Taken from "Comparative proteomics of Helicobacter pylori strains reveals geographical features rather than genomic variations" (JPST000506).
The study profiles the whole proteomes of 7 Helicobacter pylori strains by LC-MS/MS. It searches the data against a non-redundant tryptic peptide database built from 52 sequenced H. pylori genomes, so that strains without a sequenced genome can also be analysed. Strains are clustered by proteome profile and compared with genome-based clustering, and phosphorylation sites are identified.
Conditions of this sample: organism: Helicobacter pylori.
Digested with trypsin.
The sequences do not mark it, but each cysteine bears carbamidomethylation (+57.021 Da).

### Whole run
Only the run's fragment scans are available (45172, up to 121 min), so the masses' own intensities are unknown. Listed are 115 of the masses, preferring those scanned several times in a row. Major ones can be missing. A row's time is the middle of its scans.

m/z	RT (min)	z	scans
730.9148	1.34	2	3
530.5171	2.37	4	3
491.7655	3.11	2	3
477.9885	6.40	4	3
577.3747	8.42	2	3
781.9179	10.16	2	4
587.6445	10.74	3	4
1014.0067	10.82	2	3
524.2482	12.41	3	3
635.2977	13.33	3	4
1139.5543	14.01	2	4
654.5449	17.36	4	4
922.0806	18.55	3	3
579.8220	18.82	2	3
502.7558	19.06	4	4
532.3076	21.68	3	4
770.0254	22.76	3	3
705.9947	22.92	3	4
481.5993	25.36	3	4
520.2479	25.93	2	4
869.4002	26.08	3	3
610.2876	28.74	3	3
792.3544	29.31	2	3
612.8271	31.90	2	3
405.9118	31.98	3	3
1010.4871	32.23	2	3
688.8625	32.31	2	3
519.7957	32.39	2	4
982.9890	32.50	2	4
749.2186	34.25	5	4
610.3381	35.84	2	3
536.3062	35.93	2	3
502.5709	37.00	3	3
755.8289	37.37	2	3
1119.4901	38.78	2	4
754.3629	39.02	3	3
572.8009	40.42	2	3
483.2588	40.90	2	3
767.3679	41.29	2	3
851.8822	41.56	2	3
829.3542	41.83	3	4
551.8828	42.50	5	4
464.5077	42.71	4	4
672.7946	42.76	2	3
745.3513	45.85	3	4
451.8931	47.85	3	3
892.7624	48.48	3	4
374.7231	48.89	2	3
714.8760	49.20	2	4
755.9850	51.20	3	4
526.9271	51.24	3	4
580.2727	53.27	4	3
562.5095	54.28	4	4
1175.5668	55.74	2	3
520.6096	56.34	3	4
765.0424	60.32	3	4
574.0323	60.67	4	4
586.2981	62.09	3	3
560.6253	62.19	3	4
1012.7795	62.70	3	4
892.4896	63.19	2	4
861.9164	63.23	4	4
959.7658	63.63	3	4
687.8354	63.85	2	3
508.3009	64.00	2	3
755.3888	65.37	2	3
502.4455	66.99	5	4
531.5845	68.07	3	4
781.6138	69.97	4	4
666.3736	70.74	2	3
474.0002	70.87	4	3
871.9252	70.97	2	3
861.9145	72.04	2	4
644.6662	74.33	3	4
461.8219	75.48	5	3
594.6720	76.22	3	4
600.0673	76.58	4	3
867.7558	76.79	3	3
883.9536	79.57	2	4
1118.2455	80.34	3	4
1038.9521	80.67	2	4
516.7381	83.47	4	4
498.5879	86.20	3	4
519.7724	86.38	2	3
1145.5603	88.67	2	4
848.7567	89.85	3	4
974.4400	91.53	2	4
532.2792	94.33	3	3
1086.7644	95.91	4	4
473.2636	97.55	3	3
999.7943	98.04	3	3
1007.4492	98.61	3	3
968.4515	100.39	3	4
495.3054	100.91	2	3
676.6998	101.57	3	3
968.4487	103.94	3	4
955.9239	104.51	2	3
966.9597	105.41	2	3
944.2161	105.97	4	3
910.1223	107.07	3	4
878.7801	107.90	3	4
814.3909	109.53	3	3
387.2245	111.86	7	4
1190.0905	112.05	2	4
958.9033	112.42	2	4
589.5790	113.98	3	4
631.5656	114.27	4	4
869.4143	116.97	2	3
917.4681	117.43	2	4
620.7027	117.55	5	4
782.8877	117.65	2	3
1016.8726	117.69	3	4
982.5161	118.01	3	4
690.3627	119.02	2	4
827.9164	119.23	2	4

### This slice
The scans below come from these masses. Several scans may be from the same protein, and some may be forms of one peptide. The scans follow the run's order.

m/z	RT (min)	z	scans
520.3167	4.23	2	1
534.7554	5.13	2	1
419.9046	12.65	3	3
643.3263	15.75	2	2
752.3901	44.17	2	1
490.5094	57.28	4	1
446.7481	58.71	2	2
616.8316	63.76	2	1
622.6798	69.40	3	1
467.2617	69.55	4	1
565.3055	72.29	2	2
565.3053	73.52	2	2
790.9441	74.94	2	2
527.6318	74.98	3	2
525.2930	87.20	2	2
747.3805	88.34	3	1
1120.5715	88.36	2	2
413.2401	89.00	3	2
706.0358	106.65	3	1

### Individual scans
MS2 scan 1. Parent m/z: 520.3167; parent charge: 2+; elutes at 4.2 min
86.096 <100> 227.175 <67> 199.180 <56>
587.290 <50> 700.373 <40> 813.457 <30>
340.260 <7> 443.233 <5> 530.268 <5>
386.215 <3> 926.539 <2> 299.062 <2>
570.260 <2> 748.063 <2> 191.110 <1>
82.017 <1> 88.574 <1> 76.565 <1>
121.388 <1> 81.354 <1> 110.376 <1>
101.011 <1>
Top hit: ILIIGSGPNR
Confidence: very high
Peak annotations:
m/z 86.096: imm(L/I)
m/z 199.180: a2
m/z 227.175: b2
m/z 340.260: b3
m/z 386.215: y3
m/z 443.233: y4
m/z 530.268: y5
m/z 570.260: y6-NH3
m/z 587.290: y6
m/z 700.373: y7
m/z 813.457: y8
m/z 926.539: y9

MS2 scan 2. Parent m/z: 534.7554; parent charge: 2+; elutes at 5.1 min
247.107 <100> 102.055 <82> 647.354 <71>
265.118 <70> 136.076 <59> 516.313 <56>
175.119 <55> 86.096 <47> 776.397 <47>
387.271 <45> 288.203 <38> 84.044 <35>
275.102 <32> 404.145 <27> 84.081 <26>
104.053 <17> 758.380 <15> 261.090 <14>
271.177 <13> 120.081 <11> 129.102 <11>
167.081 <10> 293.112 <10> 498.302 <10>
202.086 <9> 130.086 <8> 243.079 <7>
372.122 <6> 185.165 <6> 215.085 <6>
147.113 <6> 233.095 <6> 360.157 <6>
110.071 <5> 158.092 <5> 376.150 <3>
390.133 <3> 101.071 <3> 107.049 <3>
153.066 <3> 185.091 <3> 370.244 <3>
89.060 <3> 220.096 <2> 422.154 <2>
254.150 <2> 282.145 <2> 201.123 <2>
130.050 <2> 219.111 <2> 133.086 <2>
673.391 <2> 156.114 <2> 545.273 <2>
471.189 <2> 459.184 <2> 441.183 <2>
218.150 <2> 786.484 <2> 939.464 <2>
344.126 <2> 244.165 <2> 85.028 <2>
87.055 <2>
Top hit: EYEMEVIR
Confidence: very high
Peak annotations:
m/z 84.044: imm(E-H2O)
m/z 86.096: imm(L/I)
m/z 102.055: a1
m/z 104.053: imm(M)
m/z 136.076: imm(Y)
m/z 158.092: y1-NH3
m/z 175.119: y1
m/z 233.095: internal-EM-CO
m/z 243.079: internal-EM-H2O
m/z 261.090: internal-EM
m/z 265.118: a2
m/z 271.177: y2-NH3
m/z 275.102: b2-H2O
m/z 288.203: y2
m/z 293.112: b2
m/z 360.157: internal-MEV
m/z 370.244: y3-NH3
m/z 372.122: internal-EME-H2O
m/z 387.271: y3
m/z 390.133: internal-EME
m/z 404.145: b3-H2O
m/z 422.154: b3
m/z 498.302: y4-H2O
m/z 516.313: y4
m/z 647.354: y5
m/z 758.380: y6-H2O
m/z 776.397: y6
m/z 939.464: y7

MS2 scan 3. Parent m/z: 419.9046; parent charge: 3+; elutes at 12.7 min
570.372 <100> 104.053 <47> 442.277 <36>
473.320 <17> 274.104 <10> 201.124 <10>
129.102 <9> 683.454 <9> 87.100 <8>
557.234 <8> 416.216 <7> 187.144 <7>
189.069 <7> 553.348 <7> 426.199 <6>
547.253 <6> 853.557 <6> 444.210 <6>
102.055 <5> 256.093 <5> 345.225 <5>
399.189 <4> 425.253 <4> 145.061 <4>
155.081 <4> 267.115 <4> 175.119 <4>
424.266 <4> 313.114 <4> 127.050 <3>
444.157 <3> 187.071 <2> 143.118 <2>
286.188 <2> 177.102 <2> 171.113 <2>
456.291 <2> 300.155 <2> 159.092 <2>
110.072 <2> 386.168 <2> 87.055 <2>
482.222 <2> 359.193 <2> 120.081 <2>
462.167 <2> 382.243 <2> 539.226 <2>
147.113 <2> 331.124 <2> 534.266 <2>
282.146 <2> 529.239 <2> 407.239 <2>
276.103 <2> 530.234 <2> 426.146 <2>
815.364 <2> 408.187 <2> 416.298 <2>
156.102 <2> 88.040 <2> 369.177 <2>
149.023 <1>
Top hit: MGSEGLIPGLRK
Confidence: very high
Peak annotations:
m/z 102.055: imm(E)
m/z 104.053: imm(M)
m/z 127.050: internal-GS-H2O
m/z 129.102: y1-H2O
m/z 143.118: internal-GL-CO
m/z 145.061: internal-GS
m/z 147.113: y1
m/z 155.081: internal-PG
m/z 171.113: internal-GL
m/z 187.071: internal-EG
m/z 189.069: b2
m/z 256.093: internal-GSE-H2O
m/z 274.104: internal-GSE
m/z 276.103: b3
m/z 282.146: internal-EGL-H2O
m/z 286.188: y2-NH3
m/z 300.155: internal-EGL
m/z 331.124: internal-GSEG
m/z 416.298: y3
m/z 424.266: internal-PGLR
m/z 444.157: b5-H2O
m/z 456.291: y4-NH3
m/z 462.167: b5
m/z 473.320: y4
m/z 553.348: y5-NH3
m/z 557.234: b6-H2O
m/z 570.372: y5
m/z 683.454: y6
m/z 853.557: y8

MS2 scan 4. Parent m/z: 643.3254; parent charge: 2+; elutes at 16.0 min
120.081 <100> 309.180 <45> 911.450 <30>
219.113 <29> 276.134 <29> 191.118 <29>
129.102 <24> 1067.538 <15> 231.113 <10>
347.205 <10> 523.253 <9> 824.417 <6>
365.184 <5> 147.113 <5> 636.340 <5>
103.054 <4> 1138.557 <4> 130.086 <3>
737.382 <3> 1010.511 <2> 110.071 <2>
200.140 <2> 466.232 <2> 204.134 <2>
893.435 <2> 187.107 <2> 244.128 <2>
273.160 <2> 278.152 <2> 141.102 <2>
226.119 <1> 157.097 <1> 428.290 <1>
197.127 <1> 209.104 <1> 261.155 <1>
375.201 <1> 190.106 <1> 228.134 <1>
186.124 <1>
Top hit: FAGVSSTLGTSMK
Confidence: very high
Peak annotations:
m/z 120.081: imm(F)
m/z 129.102: y1-H2O
m/z 130.086: y1-NH3
m/z 147.113: y1
m/z 157.097: internal-GV
m/z 187.107: internal-VS
m/z 191.118: a2
m/z 219.113: b2
m/z 226.119: internal-GVS-H2O
m/z 228.134: internal-AGV
m/z 244.128: internal-GVS
m/z 276.134: b3
m/z 278.152: y2
m/z 347.205: a4
m/z 365.184: y3
m/z 375.201: b4
m/z 466.232: y4
m/z 523.253: y5
m/z 636.340: y6
m/z 737.382: y7
m/z 824.417: y8
m/z 893.435: y9-H2O
m/z 911.450: y9
m/z 1010.511: y10
m/z 1067.538: y11

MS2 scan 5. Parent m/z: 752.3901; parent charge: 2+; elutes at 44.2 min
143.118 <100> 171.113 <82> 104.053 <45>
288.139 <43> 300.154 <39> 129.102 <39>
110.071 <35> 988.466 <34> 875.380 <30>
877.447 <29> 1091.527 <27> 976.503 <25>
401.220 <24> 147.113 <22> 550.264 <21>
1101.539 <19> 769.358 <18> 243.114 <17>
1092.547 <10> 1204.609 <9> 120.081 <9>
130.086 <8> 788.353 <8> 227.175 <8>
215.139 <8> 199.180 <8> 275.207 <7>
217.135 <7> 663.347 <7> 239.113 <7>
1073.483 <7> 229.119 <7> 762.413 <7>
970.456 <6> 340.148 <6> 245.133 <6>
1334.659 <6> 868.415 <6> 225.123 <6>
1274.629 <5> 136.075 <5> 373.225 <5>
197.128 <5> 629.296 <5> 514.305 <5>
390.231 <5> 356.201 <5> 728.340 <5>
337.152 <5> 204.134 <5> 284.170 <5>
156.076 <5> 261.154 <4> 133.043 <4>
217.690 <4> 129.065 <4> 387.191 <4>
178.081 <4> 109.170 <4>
Top hit: AVELDVDVICDKK
Confidence: very high
Peak annotations:
m/z 129.102: y1-H2O
m/z 130.086: y1-NH3
m/z 133.043: imm(C(cam))
m/z 143.118: a2
m/z 147.113: y1
m/z 171.113: b2
m/z 229.119: internal-VE
m/z 275.207: y2
m/z 300.154: b3
m/z 390.231: y3
m/z 550.264: y4
m/z 663.347: y5
m/z 762.413: y6
m/z 877.447: y7
m/z 976.503: y8
m/z 1091.527: y9
m/z 1204.609: y10
Probable co-eluting peptide: GVMLLLSDSTNSHK (2+, m/z 751.39): y2 284.170, b3 288.139, b4 401.220, b5 514.305, y7 788.353, y8 875.380, y9 988.466

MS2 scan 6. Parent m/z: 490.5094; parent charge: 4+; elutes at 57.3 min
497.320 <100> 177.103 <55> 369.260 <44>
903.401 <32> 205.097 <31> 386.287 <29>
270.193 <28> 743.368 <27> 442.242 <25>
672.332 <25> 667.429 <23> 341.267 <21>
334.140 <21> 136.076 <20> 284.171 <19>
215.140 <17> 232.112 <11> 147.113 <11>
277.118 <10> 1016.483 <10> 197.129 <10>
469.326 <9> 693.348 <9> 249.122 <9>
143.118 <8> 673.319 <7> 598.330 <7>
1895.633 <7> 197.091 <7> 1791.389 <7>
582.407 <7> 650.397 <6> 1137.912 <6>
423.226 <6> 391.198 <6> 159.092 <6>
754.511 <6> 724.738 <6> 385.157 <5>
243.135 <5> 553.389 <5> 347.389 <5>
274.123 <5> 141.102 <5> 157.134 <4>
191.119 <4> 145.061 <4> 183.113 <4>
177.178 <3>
Top hit: RLVQLGFELCATEGTHK
Confidence: very high
Peak annotations:
m/z 147.113: y1
m/z 177.103: internal-GF-CO
m/z 205.097: internal-GF
m/z 215.140: internal-EL-CO
m/z 243.135: internal-EL
m/z 249.122: internal-FE-CO
m/z 270.193: b2
m/z 274.123: internal-LC
m/z 277.118: internal-FE
m/z 284.171: y2
m/z 334.140: internal-GFE
m/z 341.267: a3
m/z 369.260: b3
m/z 442.242: y4
m/z 469.326: a4
m/z 497.320: b4
m/z 650.397: b6-NH3
m/z 667.429: b6
m/z 672.332: y6
m/z 743.368: y7
m/z 903.401: y8
m/z 1016.483: y9

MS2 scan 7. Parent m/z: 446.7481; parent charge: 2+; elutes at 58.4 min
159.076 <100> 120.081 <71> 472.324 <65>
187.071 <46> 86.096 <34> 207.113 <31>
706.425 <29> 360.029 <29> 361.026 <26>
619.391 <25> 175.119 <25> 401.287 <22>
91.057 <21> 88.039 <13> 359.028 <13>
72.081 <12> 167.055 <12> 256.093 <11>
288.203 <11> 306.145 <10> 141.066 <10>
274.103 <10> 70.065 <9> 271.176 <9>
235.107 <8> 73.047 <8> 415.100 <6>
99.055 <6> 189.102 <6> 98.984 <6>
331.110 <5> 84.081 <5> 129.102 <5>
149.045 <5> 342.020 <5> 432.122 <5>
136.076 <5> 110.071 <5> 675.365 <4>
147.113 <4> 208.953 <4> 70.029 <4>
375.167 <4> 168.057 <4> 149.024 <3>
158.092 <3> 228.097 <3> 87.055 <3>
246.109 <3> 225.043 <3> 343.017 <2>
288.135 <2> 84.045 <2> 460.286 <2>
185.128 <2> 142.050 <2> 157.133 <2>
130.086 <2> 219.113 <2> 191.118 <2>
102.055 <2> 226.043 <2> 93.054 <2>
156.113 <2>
Top hit: DASFAILR
Confidence: very high
Peak annotations:
m/z 86.096: imm(L/I)
m/z 88.039: a1
m/z 120.081: imm(F)
m/z 157.133: internal-AI-CO
m/z 158.092: y1-NH3
m/z 159.076: a2
m/z 175.119: y1
m/z 185.128: internal-AI
m/z 187.071: b2
m/z 191.118: internal-FA-CO
m/z 207.113: internal-SF-CO
m/z 219.113: internal-FA
m/z 235.107: internal-SF
m/z 246.109: a3
m/z 256.093: b3-H2O
m/z 271.176: y2-NH3
m/z 274.103: b3
m/z 288.135: internal-ASF-H2O
m/z 288.203: y2
m/z 306.145: internal-ASF
m/z 401.287: y3
m/z 472.324: y4
m/z 619.391: y5
m/z 706.425: y6

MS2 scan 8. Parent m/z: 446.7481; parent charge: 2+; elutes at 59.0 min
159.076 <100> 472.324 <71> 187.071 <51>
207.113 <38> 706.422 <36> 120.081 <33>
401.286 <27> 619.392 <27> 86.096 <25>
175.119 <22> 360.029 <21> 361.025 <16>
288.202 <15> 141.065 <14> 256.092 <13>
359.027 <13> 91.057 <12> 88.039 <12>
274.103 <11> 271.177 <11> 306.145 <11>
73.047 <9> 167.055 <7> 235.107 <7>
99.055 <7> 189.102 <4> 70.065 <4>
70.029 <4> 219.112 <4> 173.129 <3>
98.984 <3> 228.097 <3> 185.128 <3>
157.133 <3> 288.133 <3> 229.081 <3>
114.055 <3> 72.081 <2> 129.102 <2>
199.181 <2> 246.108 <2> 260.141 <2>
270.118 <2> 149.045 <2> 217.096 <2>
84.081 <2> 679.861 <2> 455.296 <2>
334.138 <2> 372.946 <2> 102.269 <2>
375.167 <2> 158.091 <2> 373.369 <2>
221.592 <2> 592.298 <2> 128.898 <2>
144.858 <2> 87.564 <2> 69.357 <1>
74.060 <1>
The same precursor as scan 7. Shared peaks include scan 7's b2, b3, y1, y2, y3, y4, y5 and y6.
Top hit: DASFAILR
Confidence: very high
Peak annotations:
m/z 86.096: imm(L/I)
m/z 88.039: a1
m/z 120.081: imm(F)
m/z 157.133: internal-AI-CO
m/z 158.091: y1-NH3
m/z 159.076: a2
m/z 175.119: y1
m/z 185.128: internal-AI
m/z 187.071: b2
m/z 207.113: internal-SF-CO
m/z 217.096: internal-SF-H2O
m/z 219.112: internal-FA
m/z 235.107: internal-SF
m/z 246.108: a3
m/z 256.092: b3-H2O
m/z 271.177: y2-NH3
m/z 274.103: b3
m/z 288.133: internal-ASF-H2O
m/z 288.202: y2
m/z 306.145: internal-ASF
m/z 401.286: y3
m/z 455.296: y4-NH3
m/z 472.324: y4
m/z 619.392: y5
m/z 706.422: y6

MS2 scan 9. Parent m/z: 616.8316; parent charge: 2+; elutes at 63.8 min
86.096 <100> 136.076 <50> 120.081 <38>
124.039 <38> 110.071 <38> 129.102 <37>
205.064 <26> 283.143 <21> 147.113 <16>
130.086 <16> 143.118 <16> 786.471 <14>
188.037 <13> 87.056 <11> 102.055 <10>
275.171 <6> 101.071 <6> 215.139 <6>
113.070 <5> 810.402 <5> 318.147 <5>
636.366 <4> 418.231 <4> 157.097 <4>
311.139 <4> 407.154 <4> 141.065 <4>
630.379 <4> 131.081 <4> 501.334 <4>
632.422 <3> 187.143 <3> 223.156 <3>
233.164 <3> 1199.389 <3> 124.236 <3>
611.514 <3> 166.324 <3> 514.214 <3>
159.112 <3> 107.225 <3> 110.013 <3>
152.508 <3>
Top hit: GM(ox)LEGVELLGAK
Confidence: very high
Peak annotations:
m/z 86.096: imm(L/I)
m/z 102.055: imm(E)
m/z 129.102: y1-H2O
m/z 130.086: y1-NH3
m/z 141.065: b2-CH4SO
m/z 147.113: y1
m/z 205.064: b2
m/z 275.171: y3
m/z 318.147: b3
m/z 501.334: y5
m/z 630.379: y6
m/z 786.471: y8

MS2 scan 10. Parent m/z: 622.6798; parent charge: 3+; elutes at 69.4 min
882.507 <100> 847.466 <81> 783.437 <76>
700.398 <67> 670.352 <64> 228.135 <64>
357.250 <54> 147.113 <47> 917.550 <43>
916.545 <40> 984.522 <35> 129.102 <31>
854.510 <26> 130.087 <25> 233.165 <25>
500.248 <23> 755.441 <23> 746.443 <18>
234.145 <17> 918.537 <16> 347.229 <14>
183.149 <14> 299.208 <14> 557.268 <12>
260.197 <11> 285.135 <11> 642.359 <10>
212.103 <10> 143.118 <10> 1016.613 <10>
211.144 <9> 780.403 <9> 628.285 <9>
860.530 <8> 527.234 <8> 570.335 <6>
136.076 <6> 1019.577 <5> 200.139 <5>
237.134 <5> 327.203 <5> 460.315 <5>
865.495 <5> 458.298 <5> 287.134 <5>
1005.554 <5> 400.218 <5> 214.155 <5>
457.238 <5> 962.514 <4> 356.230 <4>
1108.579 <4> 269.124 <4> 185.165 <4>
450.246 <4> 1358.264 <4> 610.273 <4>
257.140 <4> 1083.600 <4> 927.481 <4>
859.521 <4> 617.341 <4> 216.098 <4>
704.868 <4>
Top hit: ERVDGIIVHFGGQTPLK
Confidence: very high
Peak annotations:
m/z 129.102: y1-H2O
m/z 130.087: y1-NH3
m/z 147.113: y1
m/z 183.149: internal-PL-CO
m/z 211.144: internal-PL
m/z 237.134: internal-VH
m/z 257.140: internal-HF-CO
m/z 260.197: y2
m/z 269.124: b2-NH3
m/z 285.135: internal-HF
m/z 287.134: internal-GQT
m/z 357.250: y3
m/z 458.298: y4
m/z 500.248: b4
m/z 557.268: b5
m/z 642.359: a6
m/z 670.352: b6
m/z 700.398: y7
m/z 704.868: b13++
m/z 755.441: a7
m/z 783.437: b7
m/z 847.466: y8
m/z 854.510: a8
m/z 882.507: b8
m/z 984.522: y9
m/z 1083.600: y10
Probable co-eluting peptide: GGLVGINTAIISK (2+, m/z 621.87): b3 228.135, y2 234.145, b4 327.203, y3 347.229, y4 460.315, y7 746.443, y8 859.521, y9 916.545

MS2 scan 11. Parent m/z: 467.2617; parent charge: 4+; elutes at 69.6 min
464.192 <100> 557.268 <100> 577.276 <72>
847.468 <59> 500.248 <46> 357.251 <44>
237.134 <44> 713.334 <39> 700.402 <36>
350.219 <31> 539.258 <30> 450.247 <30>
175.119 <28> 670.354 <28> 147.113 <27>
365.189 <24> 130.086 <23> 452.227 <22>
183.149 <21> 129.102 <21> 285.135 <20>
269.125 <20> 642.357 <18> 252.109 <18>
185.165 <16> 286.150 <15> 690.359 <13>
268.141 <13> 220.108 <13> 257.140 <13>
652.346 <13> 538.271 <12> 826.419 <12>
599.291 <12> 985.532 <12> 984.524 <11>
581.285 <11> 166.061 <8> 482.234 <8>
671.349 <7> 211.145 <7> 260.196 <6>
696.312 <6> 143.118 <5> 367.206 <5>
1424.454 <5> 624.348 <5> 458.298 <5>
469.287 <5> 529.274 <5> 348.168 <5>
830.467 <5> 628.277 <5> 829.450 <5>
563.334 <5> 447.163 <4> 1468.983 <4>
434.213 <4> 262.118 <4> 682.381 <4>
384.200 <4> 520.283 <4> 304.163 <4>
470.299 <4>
The same neutral mass as scan 10, in a different charge state and at about the same time. The peaks in common include that scan's b6, y1, y2, y3, y4, y7, y8 and y9.
Top hit: ERVDGIIVHFGGQTPLK
Confidence: very high
Peak annotations:
m/z 129.102: y1-H2O
m/z 130.086: y1-NH3
m/z 147.113: y1
m/z 183.149: internal-PL-CO
m/z 211.145: internal-PL
m/z 237.134: internal-VH
m/z 257.140: internal-HF-CO
m/z 260.196: y2
m/z 262.118: internal-FGG
m/z 268.141: b2-H2O
m/z 269.125: b2-NH3
m/z 285.135: internal-HF
m/z 286.150: b2
m/z 350.219: internal-IVH
m/z 357.251: y3
m/z 367.206: b3-H2O
m/z 384.200: internal-VHF
m/z 458.298: y4
m/z 482.234: b4-H2O
m/z 500.248: b4
m/z 529.274: a5
m/z 539.258: b5-H2O
m/z 557.268: b5
m/z 642.357: a6
m/z 652.346: b6-H2O
m/z 670.354: b6
m/z 682.381: y7-H2O
m/z 700.402: y7
m/z 829.450: y8-H2O
m/z 847.468: y8
m/z 984.524: y9
m/z 985.532: y9 isotope

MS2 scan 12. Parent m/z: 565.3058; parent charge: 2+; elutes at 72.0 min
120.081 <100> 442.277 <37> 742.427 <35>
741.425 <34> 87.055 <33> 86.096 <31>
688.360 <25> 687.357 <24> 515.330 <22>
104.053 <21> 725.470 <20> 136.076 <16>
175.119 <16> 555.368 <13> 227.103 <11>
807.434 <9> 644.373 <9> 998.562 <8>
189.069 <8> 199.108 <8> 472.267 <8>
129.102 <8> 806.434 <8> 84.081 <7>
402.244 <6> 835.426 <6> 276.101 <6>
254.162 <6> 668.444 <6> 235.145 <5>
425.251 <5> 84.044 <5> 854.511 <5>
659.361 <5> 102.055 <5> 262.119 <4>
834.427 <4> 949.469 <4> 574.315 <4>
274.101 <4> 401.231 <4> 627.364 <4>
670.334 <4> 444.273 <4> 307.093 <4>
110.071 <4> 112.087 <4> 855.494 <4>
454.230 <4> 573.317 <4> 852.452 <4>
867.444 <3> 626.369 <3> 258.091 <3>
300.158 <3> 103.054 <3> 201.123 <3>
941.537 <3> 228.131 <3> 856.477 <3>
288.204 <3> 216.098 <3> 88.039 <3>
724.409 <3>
Relative to scan 3, the neutral mass is about 128.09 Da lighter. Shared peaks include that scan's b2 and b3. Moved by the same mass: that scan's y3 to 288.204 (y2 here), y5 to 442.277 (y4 here), y6 to 555.368 (y5 here), y8 to 725.470 (y7 here).
Top hit: MGSEGLIPGLR
Confidence: very high
Peak annotations:
m/z 84.044: imm(E-H2O)
m/z 86.096: imm(L/I)
m/z 102.055: imm(E)
m/z 104.053: imm(M)
m/z 112.087: imm(R-NH3)
m/z 175.119: y1
m/z 189.069: b2
m/z 258.091: b3-H2O
m/z 274.101: internal-GSE
m/z 276.101: b3
m/z 288.204: y2
m/z 300.158: internal-EGL
m/z 425.251: y4-NH3
m/z 442.277: y4
m/z 555.368: y5
m/z 668.444: y6
m/z 725.470: y7
m/z 854.511: y8
m/z 941.537: y9
m/z 998.562: y10

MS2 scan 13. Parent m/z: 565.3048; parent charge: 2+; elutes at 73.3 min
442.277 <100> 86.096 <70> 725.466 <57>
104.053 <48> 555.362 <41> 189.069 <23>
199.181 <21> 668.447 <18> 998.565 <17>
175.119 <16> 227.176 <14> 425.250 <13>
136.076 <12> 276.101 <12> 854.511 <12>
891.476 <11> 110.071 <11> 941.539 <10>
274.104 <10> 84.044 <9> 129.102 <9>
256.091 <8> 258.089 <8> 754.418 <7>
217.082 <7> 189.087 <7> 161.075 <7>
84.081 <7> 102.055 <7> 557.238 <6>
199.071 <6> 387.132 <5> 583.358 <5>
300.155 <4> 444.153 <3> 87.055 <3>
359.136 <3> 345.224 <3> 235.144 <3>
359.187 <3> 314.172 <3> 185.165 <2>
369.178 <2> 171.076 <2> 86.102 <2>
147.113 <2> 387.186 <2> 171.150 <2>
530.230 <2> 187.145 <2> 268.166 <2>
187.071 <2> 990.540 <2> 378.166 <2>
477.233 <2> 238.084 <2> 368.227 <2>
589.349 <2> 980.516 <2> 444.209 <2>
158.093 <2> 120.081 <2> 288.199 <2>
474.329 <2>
The same precursor as scan 12. Shared peaks include scan 12's y2, y4, y5, y6, y7, y8, y9 and y10.
Top hit: MGSEGLIPGLR
Confidence: very high
Peak annotations:
m/z 84.044: imm(E-H2O)
m/z 86.096: imm(L/I)
m/z 102.055: imm(E)
m/z 104.053: imm(M)
m/z 158.093: y1-NH3
m/z 161.075: a2
m/z 175.119: y1
m/z 187.071: internal-EG
m/z 189.069: b2
m/z 189.087: internal-SE-CO
m/z 199.071: internal-SE-H2O
m/z 199.181: internal-LI-CO
m/z 217.082: internal-SE
m/z 227.176: internal-LI
m/z 256.091: internal-GSE-H2O
m/z 258.089: b3-H2O
m/z 268.166: internal-IPG
m/z 274.104: internal-GSE
m/z 276.101: b3
m/z 288.199: y2
m/z 300.155: internal-EGL
m/z 345.224: y3
m/z 387.132: b4-H2O
m/z 387.186: internal-SEGL
m/z 425.250: y4-NH3
m/z 442.277: y4
m/z 444.153: b5-H2O
m/z 555.362: y5
m/z 557.238: b6-H2O
m/z 668.447: y6
m/z 725.466: y7
m/z 854.511: y8
m/z 941.539: y9
m/z 998.565: y10

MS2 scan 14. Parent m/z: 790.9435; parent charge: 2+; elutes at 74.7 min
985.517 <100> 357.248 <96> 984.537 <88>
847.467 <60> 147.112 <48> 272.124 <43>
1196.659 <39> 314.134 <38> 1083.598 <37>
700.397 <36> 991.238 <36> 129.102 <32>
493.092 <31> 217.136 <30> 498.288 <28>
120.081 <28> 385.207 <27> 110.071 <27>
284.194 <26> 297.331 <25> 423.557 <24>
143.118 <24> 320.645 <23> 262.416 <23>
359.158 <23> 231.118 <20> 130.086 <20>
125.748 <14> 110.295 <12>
Against scan 10, the neutral mass is about 285.15 Da lighter. Shared peaks include that scan's y1, y3, y7, y8 and y10. Shifted by that mass: that scan's b5 to 272.124 (b3 here), b6 to 385.207 (b4 here), b7 to 498.288 (b5 here).
Top hit: VDGIIVHFGGQTPLK
Confidence: very high
Peak annotations:
m/z 110.071: imm(H)
m/z 120.081: imm(F)
m/z 129.102: y1-H2O
m/z 130.086: y1-NH3
m/z 147.112: y1
m/z 272.124: b3
m/z 284.194: internal-GII
m/z 357.248: y3
m/z 385.207: b4
m/z 498.288: b5
m/z 700.397: y7
m/z 847.467: y8
m/z 1083.598: y10

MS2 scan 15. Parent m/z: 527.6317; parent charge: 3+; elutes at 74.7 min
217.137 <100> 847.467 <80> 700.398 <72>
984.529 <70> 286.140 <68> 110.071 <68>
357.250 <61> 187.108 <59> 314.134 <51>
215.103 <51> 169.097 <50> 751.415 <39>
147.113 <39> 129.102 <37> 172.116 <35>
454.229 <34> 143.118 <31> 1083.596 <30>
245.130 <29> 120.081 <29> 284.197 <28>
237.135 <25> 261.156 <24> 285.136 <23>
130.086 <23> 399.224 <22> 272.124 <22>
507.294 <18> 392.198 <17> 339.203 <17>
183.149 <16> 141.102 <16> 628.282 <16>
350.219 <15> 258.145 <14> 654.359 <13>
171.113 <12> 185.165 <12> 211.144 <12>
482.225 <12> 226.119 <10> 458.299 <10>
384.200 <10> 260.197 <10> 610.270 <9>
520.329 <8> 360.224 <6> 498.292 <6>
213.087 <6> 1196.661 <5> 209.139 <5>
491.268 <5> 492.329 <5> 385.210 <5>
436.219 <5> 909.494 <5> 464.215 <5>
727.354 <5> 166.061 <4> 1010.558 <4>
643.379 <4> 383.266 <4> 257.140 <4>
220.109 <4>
The same neutral mass as scan 14, at another charge and at about the same time. The peaks in common include that scan's b3, b4, b5, y1, y3, y7, y8 and y10.
Top hit: VDGIIVHFGGQTPLK
Confidence: very high
Peak annotations:
m/z 110.071: imm(H)
m/z 120.081: imm(F)
m/z 129.102: y1-H2O
m/z 130.086: y1-NH3
m/z 143.118: internal-GI-CO
m/z 147.113: y1
m/z 171.113: internal-GI
m/z 183.149: internal-PL-CO
m/z 187.108: a2
m/z 209.139: internal-VH-CO
m/z 211.144: internal-PL
m/z 215.103: b2
m/z 237.135: internal-VH
m/z 257.140: internal-HF-CO
m/z 260.197: y2
m/z 272.124: b3
m/z 284.197: internal-GII
m/z 285.136: internal-HF
m/z 286.140: internal-DGI
m/z 350.219: internal-IVH
m/z 357.250: y3
m/z 383.266: internal-GIIV
m/z 384.200: internal-VHF
m/z 385.210: b4
m/z 399.224: internal-DGII
m/z 458.299: y4
m/z 498.292: b5
m/z 643.379: y6
m/z 700.398: y7
m/z 847.467: y8
m/z 984.529: y9
m/z 1083.596: y10

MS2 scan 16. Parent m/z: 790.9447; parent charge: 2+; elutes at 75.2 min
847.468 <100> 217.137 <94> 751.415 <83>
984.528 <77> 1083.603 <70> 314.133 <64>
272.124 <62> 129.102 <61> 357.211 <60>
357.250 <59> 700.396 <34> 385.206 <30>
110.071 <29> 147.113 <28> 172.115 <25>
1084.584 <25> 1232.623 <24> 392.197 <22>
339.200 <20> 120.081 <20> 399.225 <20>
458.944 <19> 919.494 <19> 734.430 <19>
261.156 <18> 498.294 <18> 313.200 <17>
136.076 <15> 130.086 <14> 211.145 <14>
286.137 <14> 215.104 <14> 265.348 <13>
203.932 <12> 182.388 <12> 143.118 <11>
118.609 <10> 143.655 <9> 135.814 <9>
Same neutral mass as scan 15, in a different charge state and at about the same time. Shared peaks include that scan's b4, b5, y1, y3, y7, y8, y9 and y10.
Top hit: VDGIIVHFGGQTPLK
Confidence: very high
Peak annotations:
m/z 110.071: imm(H)
m/z 120.081: imm(F)
m/z 129.102: y1-H2O
m/z 130.086: y1-NH3
m/z 147.113: y1
m/z 211.145: internal-PL
m/z 215.104: b2
m/z 272.124: b3
m/z 357.250: y3
m/z 385.206: b4
m/z 399.225: internal-DGII
m/z 498.294: b5
m/z 700.396: y7
m/z 734.430: b7
m/z 847.468: y8
m/z 984.528: y9
m/z 1083.603: y10

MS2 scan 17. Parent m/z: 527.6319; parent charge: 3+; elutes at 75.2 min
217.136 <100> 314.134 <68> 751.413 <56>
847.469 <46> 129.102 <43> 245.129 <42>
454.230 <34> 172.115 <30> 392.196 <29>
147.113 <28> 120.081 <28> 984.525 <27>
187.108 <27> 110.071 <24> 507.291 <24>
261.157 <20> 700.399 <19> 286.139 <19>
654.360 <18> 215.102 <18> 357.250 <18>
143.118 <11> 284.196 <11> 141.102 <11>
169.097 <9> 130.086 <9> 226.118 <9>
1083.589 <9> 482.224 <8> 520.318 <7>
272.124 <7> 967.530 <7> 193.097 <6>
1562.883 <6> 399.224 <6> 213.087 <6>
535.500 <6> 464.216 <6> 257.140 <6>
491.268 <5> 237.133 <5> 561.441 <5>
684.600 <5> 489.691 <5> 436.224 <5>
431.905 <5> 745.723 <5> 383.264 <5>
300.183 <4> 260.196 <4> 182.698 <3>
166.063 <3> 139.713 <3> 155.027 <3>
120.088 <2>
Same precursor as scan 15. Recurring here: scan 15's b3, y1, y2, y3, y7, y8, y9 and y10.
Top hit: VDGIIVHFGGQTPLK
Confidence: very high
Peak annotations:
m/z 110.071: imm(H)
m/z 120.081: imm(F)
m/z 129.102: y1-H2O
m/z 130.086: y1-NH3
m/z 147.113: y1
m/z 187.108: a2
m/z 215.102: b2
m/z 260.196: y2
m/z 272.124: b3
m/z 284.196: internal-GII
m/z 286.139: internal-DGI
m/z 357.250: y3
m/z 383.264: internal-GIIV
m/z 399.224: internal-DGII
m/z 700.399: y7
m/z 847.469: y8
m/z 984.525: y9
m/z 1083.589: y10

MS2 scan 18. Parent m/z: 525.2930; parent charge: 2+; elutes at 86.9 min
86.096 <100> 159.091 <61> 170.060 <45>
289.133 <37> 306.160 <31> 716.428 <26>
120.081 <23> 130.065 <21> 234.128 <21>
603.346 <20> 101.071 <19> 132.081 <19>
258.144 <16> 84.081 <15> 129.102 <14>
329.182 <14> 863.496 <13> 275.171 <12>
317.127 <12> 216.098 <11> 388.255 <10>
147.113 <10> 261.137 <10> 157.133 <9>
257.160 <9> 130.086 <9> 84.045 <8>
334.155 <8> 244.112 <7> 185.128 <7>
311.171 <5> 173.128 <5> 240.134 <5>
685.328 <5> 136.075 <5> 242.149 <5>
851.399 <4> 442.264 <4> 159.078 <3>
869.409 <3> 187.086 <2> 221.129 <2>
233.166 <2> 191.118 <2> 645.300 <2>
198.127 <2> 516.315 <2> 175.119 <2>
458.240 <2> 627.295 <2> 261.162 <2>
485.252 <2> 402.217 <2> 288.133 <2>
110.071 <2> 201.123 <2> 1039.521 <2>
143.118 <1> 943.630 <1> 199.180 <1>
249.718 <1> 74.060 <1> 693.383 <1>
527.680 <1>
Top hit: WFLSQIQK
Confidence: very high
Peak annotations:
m/z 84.045: imm(Q-NH3)
m/z 84.081: imm(K-NH3)
m/z 86.096: imm(L/I)
m/z 101.071: imm(Q)
m/z 120.081: imm(F)
m/z 129.102: y1-H2O
m/z 130.086: y1-NH3
m/z 147.113: y1
m/z 159.091: imm(W)
m/z 173.128: internal-LS-CO
m/z 201.123: internal-LS
m/z 216.098: internal-SQ
m/z 233.166: internal-FL-CO
m/z 242.149: internal-QI
m/z 257.160: y2-H2O
m/z 258.144: y2-NH3
m/z 261.162: internal-FL
m/z 275.171: y2
m/z 306.160: a2
m/z 311.171: internal-LSQ-H2O
m/z 329.182: internal-LSQ
m/z 334.155: b2
m/z 388.255: y3
m/z 442.264: internal-LSQI
m/z 516.315: y4
m/z 603.346: y5
m/z 645.300: b5-NH3
m/z 716.428: y6
m/z 863.496: y7

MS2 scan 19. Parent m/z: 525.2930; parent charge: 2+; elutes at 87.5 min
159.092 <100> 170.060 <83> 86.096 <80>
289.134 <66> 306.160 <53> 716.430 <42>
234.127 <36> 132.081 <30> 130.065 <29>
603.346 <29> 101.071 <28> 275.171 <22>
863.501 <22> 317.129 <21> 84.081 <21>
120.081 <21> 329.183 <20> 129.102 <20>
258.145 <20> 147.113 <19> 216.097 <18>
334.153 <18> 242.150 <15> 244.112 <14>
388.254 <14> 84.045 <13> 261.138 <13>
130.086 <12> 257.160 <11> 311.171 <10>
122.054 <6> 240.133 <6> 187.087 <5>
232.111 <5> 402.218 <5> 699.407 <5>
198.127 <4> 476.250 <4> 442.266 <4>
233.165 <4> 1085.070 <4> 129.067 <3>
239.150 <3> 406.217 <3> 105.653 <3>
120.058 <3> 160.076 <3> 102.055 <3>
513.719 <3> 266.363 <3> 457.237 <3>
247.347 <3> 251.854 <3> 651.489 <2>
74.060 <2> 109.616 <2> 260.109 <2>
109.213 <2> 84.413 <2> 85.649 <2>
The same precursor as scan 18. Recurring here: scan 18's b2, y1, y2, y3, y5, y6 and y7.
Top hit: WFLSQIQK
Confidence: very high
Peak annotations:
m/z 84.045: imm(Q-NH3)
m/z 84.081: imm(K-NH3)
m/z 86.096: imm(L/I)
m/z 101.071: imm(Q)
m/z 120.081: imm(F)
m/z 129.102: y1-H2O
m/z 130.086: y1-NH3
m/z 147.113: y1
m/z 159.092: imm(W)
m/z 216.097: internal-SQ
m/z 242.150: internal-QI
m/z 257.160: y2-H2O
m/z 258.145: y2-NH3
m/z 275.171: y2
m/z 306.160: a2
m/z 311.171: internal-LSQ-H2O
m/z 329.183: internal-LSQ
m/z 334.153: b2
m/z 388.254: y3
m/z 442.266: internal-LSQI
m/z 457.237: internal-SQIQ
m/z 476.250: internal-FLSQ
m/z 603.346: y5
m/z 699.407: y6-NH3
m/z 716.430: y6
m/z 863.501: y7

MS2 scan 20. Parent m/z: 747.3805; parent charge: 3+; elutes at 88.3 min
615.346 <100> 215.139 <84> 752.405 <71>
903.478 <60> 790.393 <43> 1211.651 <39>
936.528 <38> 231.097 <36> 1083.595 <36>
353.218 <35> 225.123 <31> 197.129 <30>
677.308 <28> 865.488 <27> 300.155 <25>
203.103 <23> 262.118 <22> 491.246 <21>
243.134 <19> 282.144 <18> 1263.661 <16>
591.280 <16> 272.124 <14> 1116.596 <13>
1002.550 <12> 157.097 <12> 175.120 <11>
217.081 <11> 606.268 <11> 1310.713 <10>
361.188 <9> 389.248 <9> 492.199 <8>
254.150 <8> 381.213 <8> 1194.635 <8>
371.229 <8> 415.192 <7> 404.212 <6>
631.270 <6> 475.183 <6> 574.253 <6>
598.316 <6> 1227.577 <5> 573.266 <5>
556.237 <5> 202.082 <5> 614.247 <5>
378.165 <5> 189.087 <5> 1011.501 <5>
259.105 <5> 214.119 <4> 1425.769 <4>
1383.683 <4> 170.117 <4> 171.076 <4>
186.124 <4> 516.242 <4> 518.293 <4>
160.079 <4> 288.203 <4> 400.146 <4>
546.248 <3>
Top hit: EIGVDTGGSNVQFAIHPETLR
Confidence: very high
Peak annotations:
m/z 157.097: internal-GV
m/z 175.120: y1
m/z 186.124: y3-H2O++
m/z 189.087: internal-DT-CO
m/z 202.082: internal-SN
m/z 214.119: internal-NV
m/z 215.139: a2
m/z 217.081: internal-DT
m/z 225.123: b2-H2O
m/z 243.134: b2
m/z 259.105: internal-GSN
m/z 272.124: internal-GVD
m/z 282.144: b3-H2O
m/z 288.203: y2
m/z 300.155: b3
m/z 381.213: b4-H2O
m/z 389.248: y3
m/z 518.293: y4
m/z 598.316: y5-NH3
m/z 615.346: y5
m/z 752.405: y6
m/z 865.488: y7
m/z 936.528: y8
m/z 1083.595: y9
m/z 1194.635: y10-NH3
m/z 1211.651: y10
m/z 1310.713: y11
Probable co-eluting peptide: TEFNVILADSGAEK (2+, m/z 747.38): b2 231.097, b3 378.165, y4 404.212, y5 491.246, b5 591.280, y7 677.308, y8 790.393, y9 903.478, y10 1002.550, y11 1116.596, y12 1263.661

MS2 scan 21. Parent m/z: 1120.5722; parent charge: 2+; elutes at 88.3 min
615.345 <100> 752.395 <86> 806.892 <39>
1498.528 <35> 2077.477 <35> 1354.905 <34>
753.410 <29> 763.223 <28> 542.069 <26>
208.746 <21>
Top hit: EIGVDTGGSNVQFAIHPETLR
Confidence: low
Peak annotations:
m/z 615.345: y5
m/z 752.395: y6

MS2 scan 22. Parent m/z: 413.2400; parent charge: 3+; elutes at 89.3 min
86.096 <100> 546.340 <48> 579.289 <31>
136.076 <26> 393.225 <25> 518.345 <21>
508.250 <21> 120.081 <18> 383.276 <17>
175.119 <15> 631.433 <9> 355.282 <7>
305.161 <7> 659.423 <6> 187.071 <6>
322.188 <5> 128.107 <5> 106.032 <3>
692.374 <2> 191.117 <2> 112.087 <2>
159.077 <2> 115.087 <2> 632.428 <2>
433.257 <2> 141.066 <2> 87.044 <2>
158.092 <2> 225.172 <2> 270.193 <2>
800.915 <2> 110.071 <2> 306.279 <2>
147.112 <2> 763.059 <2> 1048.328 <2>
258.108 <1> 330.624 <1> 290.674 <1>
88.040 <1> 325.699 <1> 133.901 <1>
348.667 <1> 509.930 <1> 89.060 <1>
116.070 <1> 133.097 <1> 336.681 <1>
Top hit: RLLYIADAFR
Confidence: very high
Peak annotations:
m/z 86.096: imm(L/I)
m/z 88.040: imm(D)
m/z 112.087: imm(R-NH3)
m/z 120.081: imm(F)
m/z 136.076: imm(Y)
m/z 158.092: y1-NH3
m/z 159.077: internal-AD-CO
m/z 175.119: y1
m/z 187.071: internal-AD
m/z 258.108: internal-ADA
m/z 270.193: b2
m/z 305.161: y2-NH3
m/z 322.188: y2
m/z 355.282: a3
m/z 383.276: b3
m/z 393.225: y3
m/z 508.250: y4
m/z 518.345: a4
m/z 546.340: b4
m/z 579.289: y5
m/z 631.433: a5
m/z 659.423: b5
m/z 692.374: y6

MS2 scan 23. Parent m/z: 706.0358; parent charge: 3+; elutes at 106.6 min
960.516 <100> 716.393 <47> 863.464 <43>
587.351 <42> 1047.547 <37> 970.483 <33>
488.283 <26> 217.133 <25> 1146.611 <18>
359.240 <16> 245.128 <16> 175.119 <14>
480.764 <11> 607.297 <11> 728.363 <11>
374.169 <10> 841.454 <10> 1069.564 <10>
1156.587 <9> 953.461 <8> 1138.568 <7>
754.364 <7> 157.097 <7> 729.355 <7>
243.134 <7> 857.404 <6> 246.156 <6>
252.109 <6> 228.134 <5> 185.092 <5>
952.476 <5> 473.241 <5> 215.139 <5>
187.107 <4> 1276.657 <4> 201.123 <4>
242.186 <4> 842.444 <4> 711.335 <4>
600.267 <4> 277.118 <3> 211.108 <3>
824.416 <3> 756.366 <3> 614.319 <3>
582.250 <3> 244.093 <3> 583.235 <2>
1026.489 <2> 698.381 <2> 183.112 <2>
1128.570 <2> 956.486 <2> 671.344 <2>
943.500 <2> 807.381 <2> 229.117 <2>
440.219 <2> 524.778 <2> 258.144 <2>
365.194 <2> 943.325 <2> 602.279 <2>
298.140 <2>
Top hit: IKENENLEVSPFEVELAR
Confidence: very high
Peak annotations:
m/z 157.097: internal-SP-CO
m/z 175.119: y1
m/z 185.092: internal-SP
m/z 187.107: internal-VS
m/z 201.123: internal-EV-CO
m/z 211.108: internal-EV-H2O
m/z 215.139: internal-LE-CO
m/z 217.133: internal-PF-CO
m/z 228.134: internal-NL
m/z 229.117: internal-EV
m/z 242.186: b2
m/z 243.134: internal-LE
m/z 244.093: internal-EN
m/z 245.128: internal-PF
m/z 246.156: y2
m/z 258.144: internal-KE
m/z 277.118: internal-FE
m/z 359.240: y3
m/z 374.169: internal-PFE
m/z 473.241: internal-PFEV
m/z 480.764: y8++
m/z 488.283: y4
m/z 587.351: y5
m/z 602.279: internal-PFEVE
m/z 614.319: b5
m/z 698.381: y6-H2O
m/z 711.335: b6-NH3
m/z 716.393: y6
m/z 728.363: b6
m/z 756.366: b13-H2O++
m/z 824.416: b7-NH3
m/z 863.464: y7
m/z 952.476: b8-H2O
m/z 953.461: b8-NH3
m/z 960.516: y8
m/z 970.483: b8
m/z 1047.547: y9
m/z 1138.568: b10-H2O
m/z 1146.611: y10
m/z 1156.587: b10

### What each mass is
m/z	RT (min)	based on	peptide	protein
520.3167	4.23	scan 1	ILIIGSGPNR	carB
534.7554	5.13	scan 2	EYEMEVIR	carB
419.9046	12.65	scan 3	MGSEGLIPGLRK	rpsZ
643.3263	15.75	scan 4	FAGVSSTLGTSMK	carB
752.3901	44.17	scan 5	AVELDVDVICDKK	a variant or close relative of carB
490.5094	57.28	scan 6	RLVQLGFELCATEGTHK	carB
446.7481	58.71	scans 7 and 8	DASFAILR	carB
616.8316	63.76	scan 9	GM(ox)LEGVELLGAK	carB
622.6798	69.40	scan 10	ERVDGIIVHFGGQTPLK	carB
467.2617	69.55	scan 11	ERVDGIIVHFGGQTPLK	carB
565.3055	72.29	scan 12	MGSEGLIPGLR	rpsZ
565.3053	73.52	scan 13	MGSEGLIPGLR	rpsZ
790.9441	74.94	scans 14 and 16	VDGIIVHFGGQTPLK	carB
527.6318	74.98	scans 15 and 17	VDGIIVHFGGQTPLK	carB
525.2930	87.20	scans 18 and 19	WFLSQIQK	carB
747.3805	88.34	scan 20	EIGVDTGGSNVQFAIHPETLR	carB
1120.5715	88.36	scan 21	EIGVDTGGSNVQFAIHPETLR (uncertain)	carB, if the peptide is right
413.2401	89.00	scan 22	RLLYIADAFR	carB
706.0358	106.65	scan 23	IKENENLEVSPFEVELAR	carB

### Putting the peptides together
- Scans 1, 2, 4, 5, 6, 7, 8, 9, 10, 11, 14, 15, 16, 17, 18, 19, 20, 22 and 23: 13 peptides of Carbamoyl phosphate synthase large chain (carB, O25577) or of its close relatives. Scan 21 may belong here too.
- Scans 3, 12 and 13: 2 peptides of Small ribosomal subunit protein uS14 (rpsZ, P56021). These scans cover residues 47-58 of its 61 residues.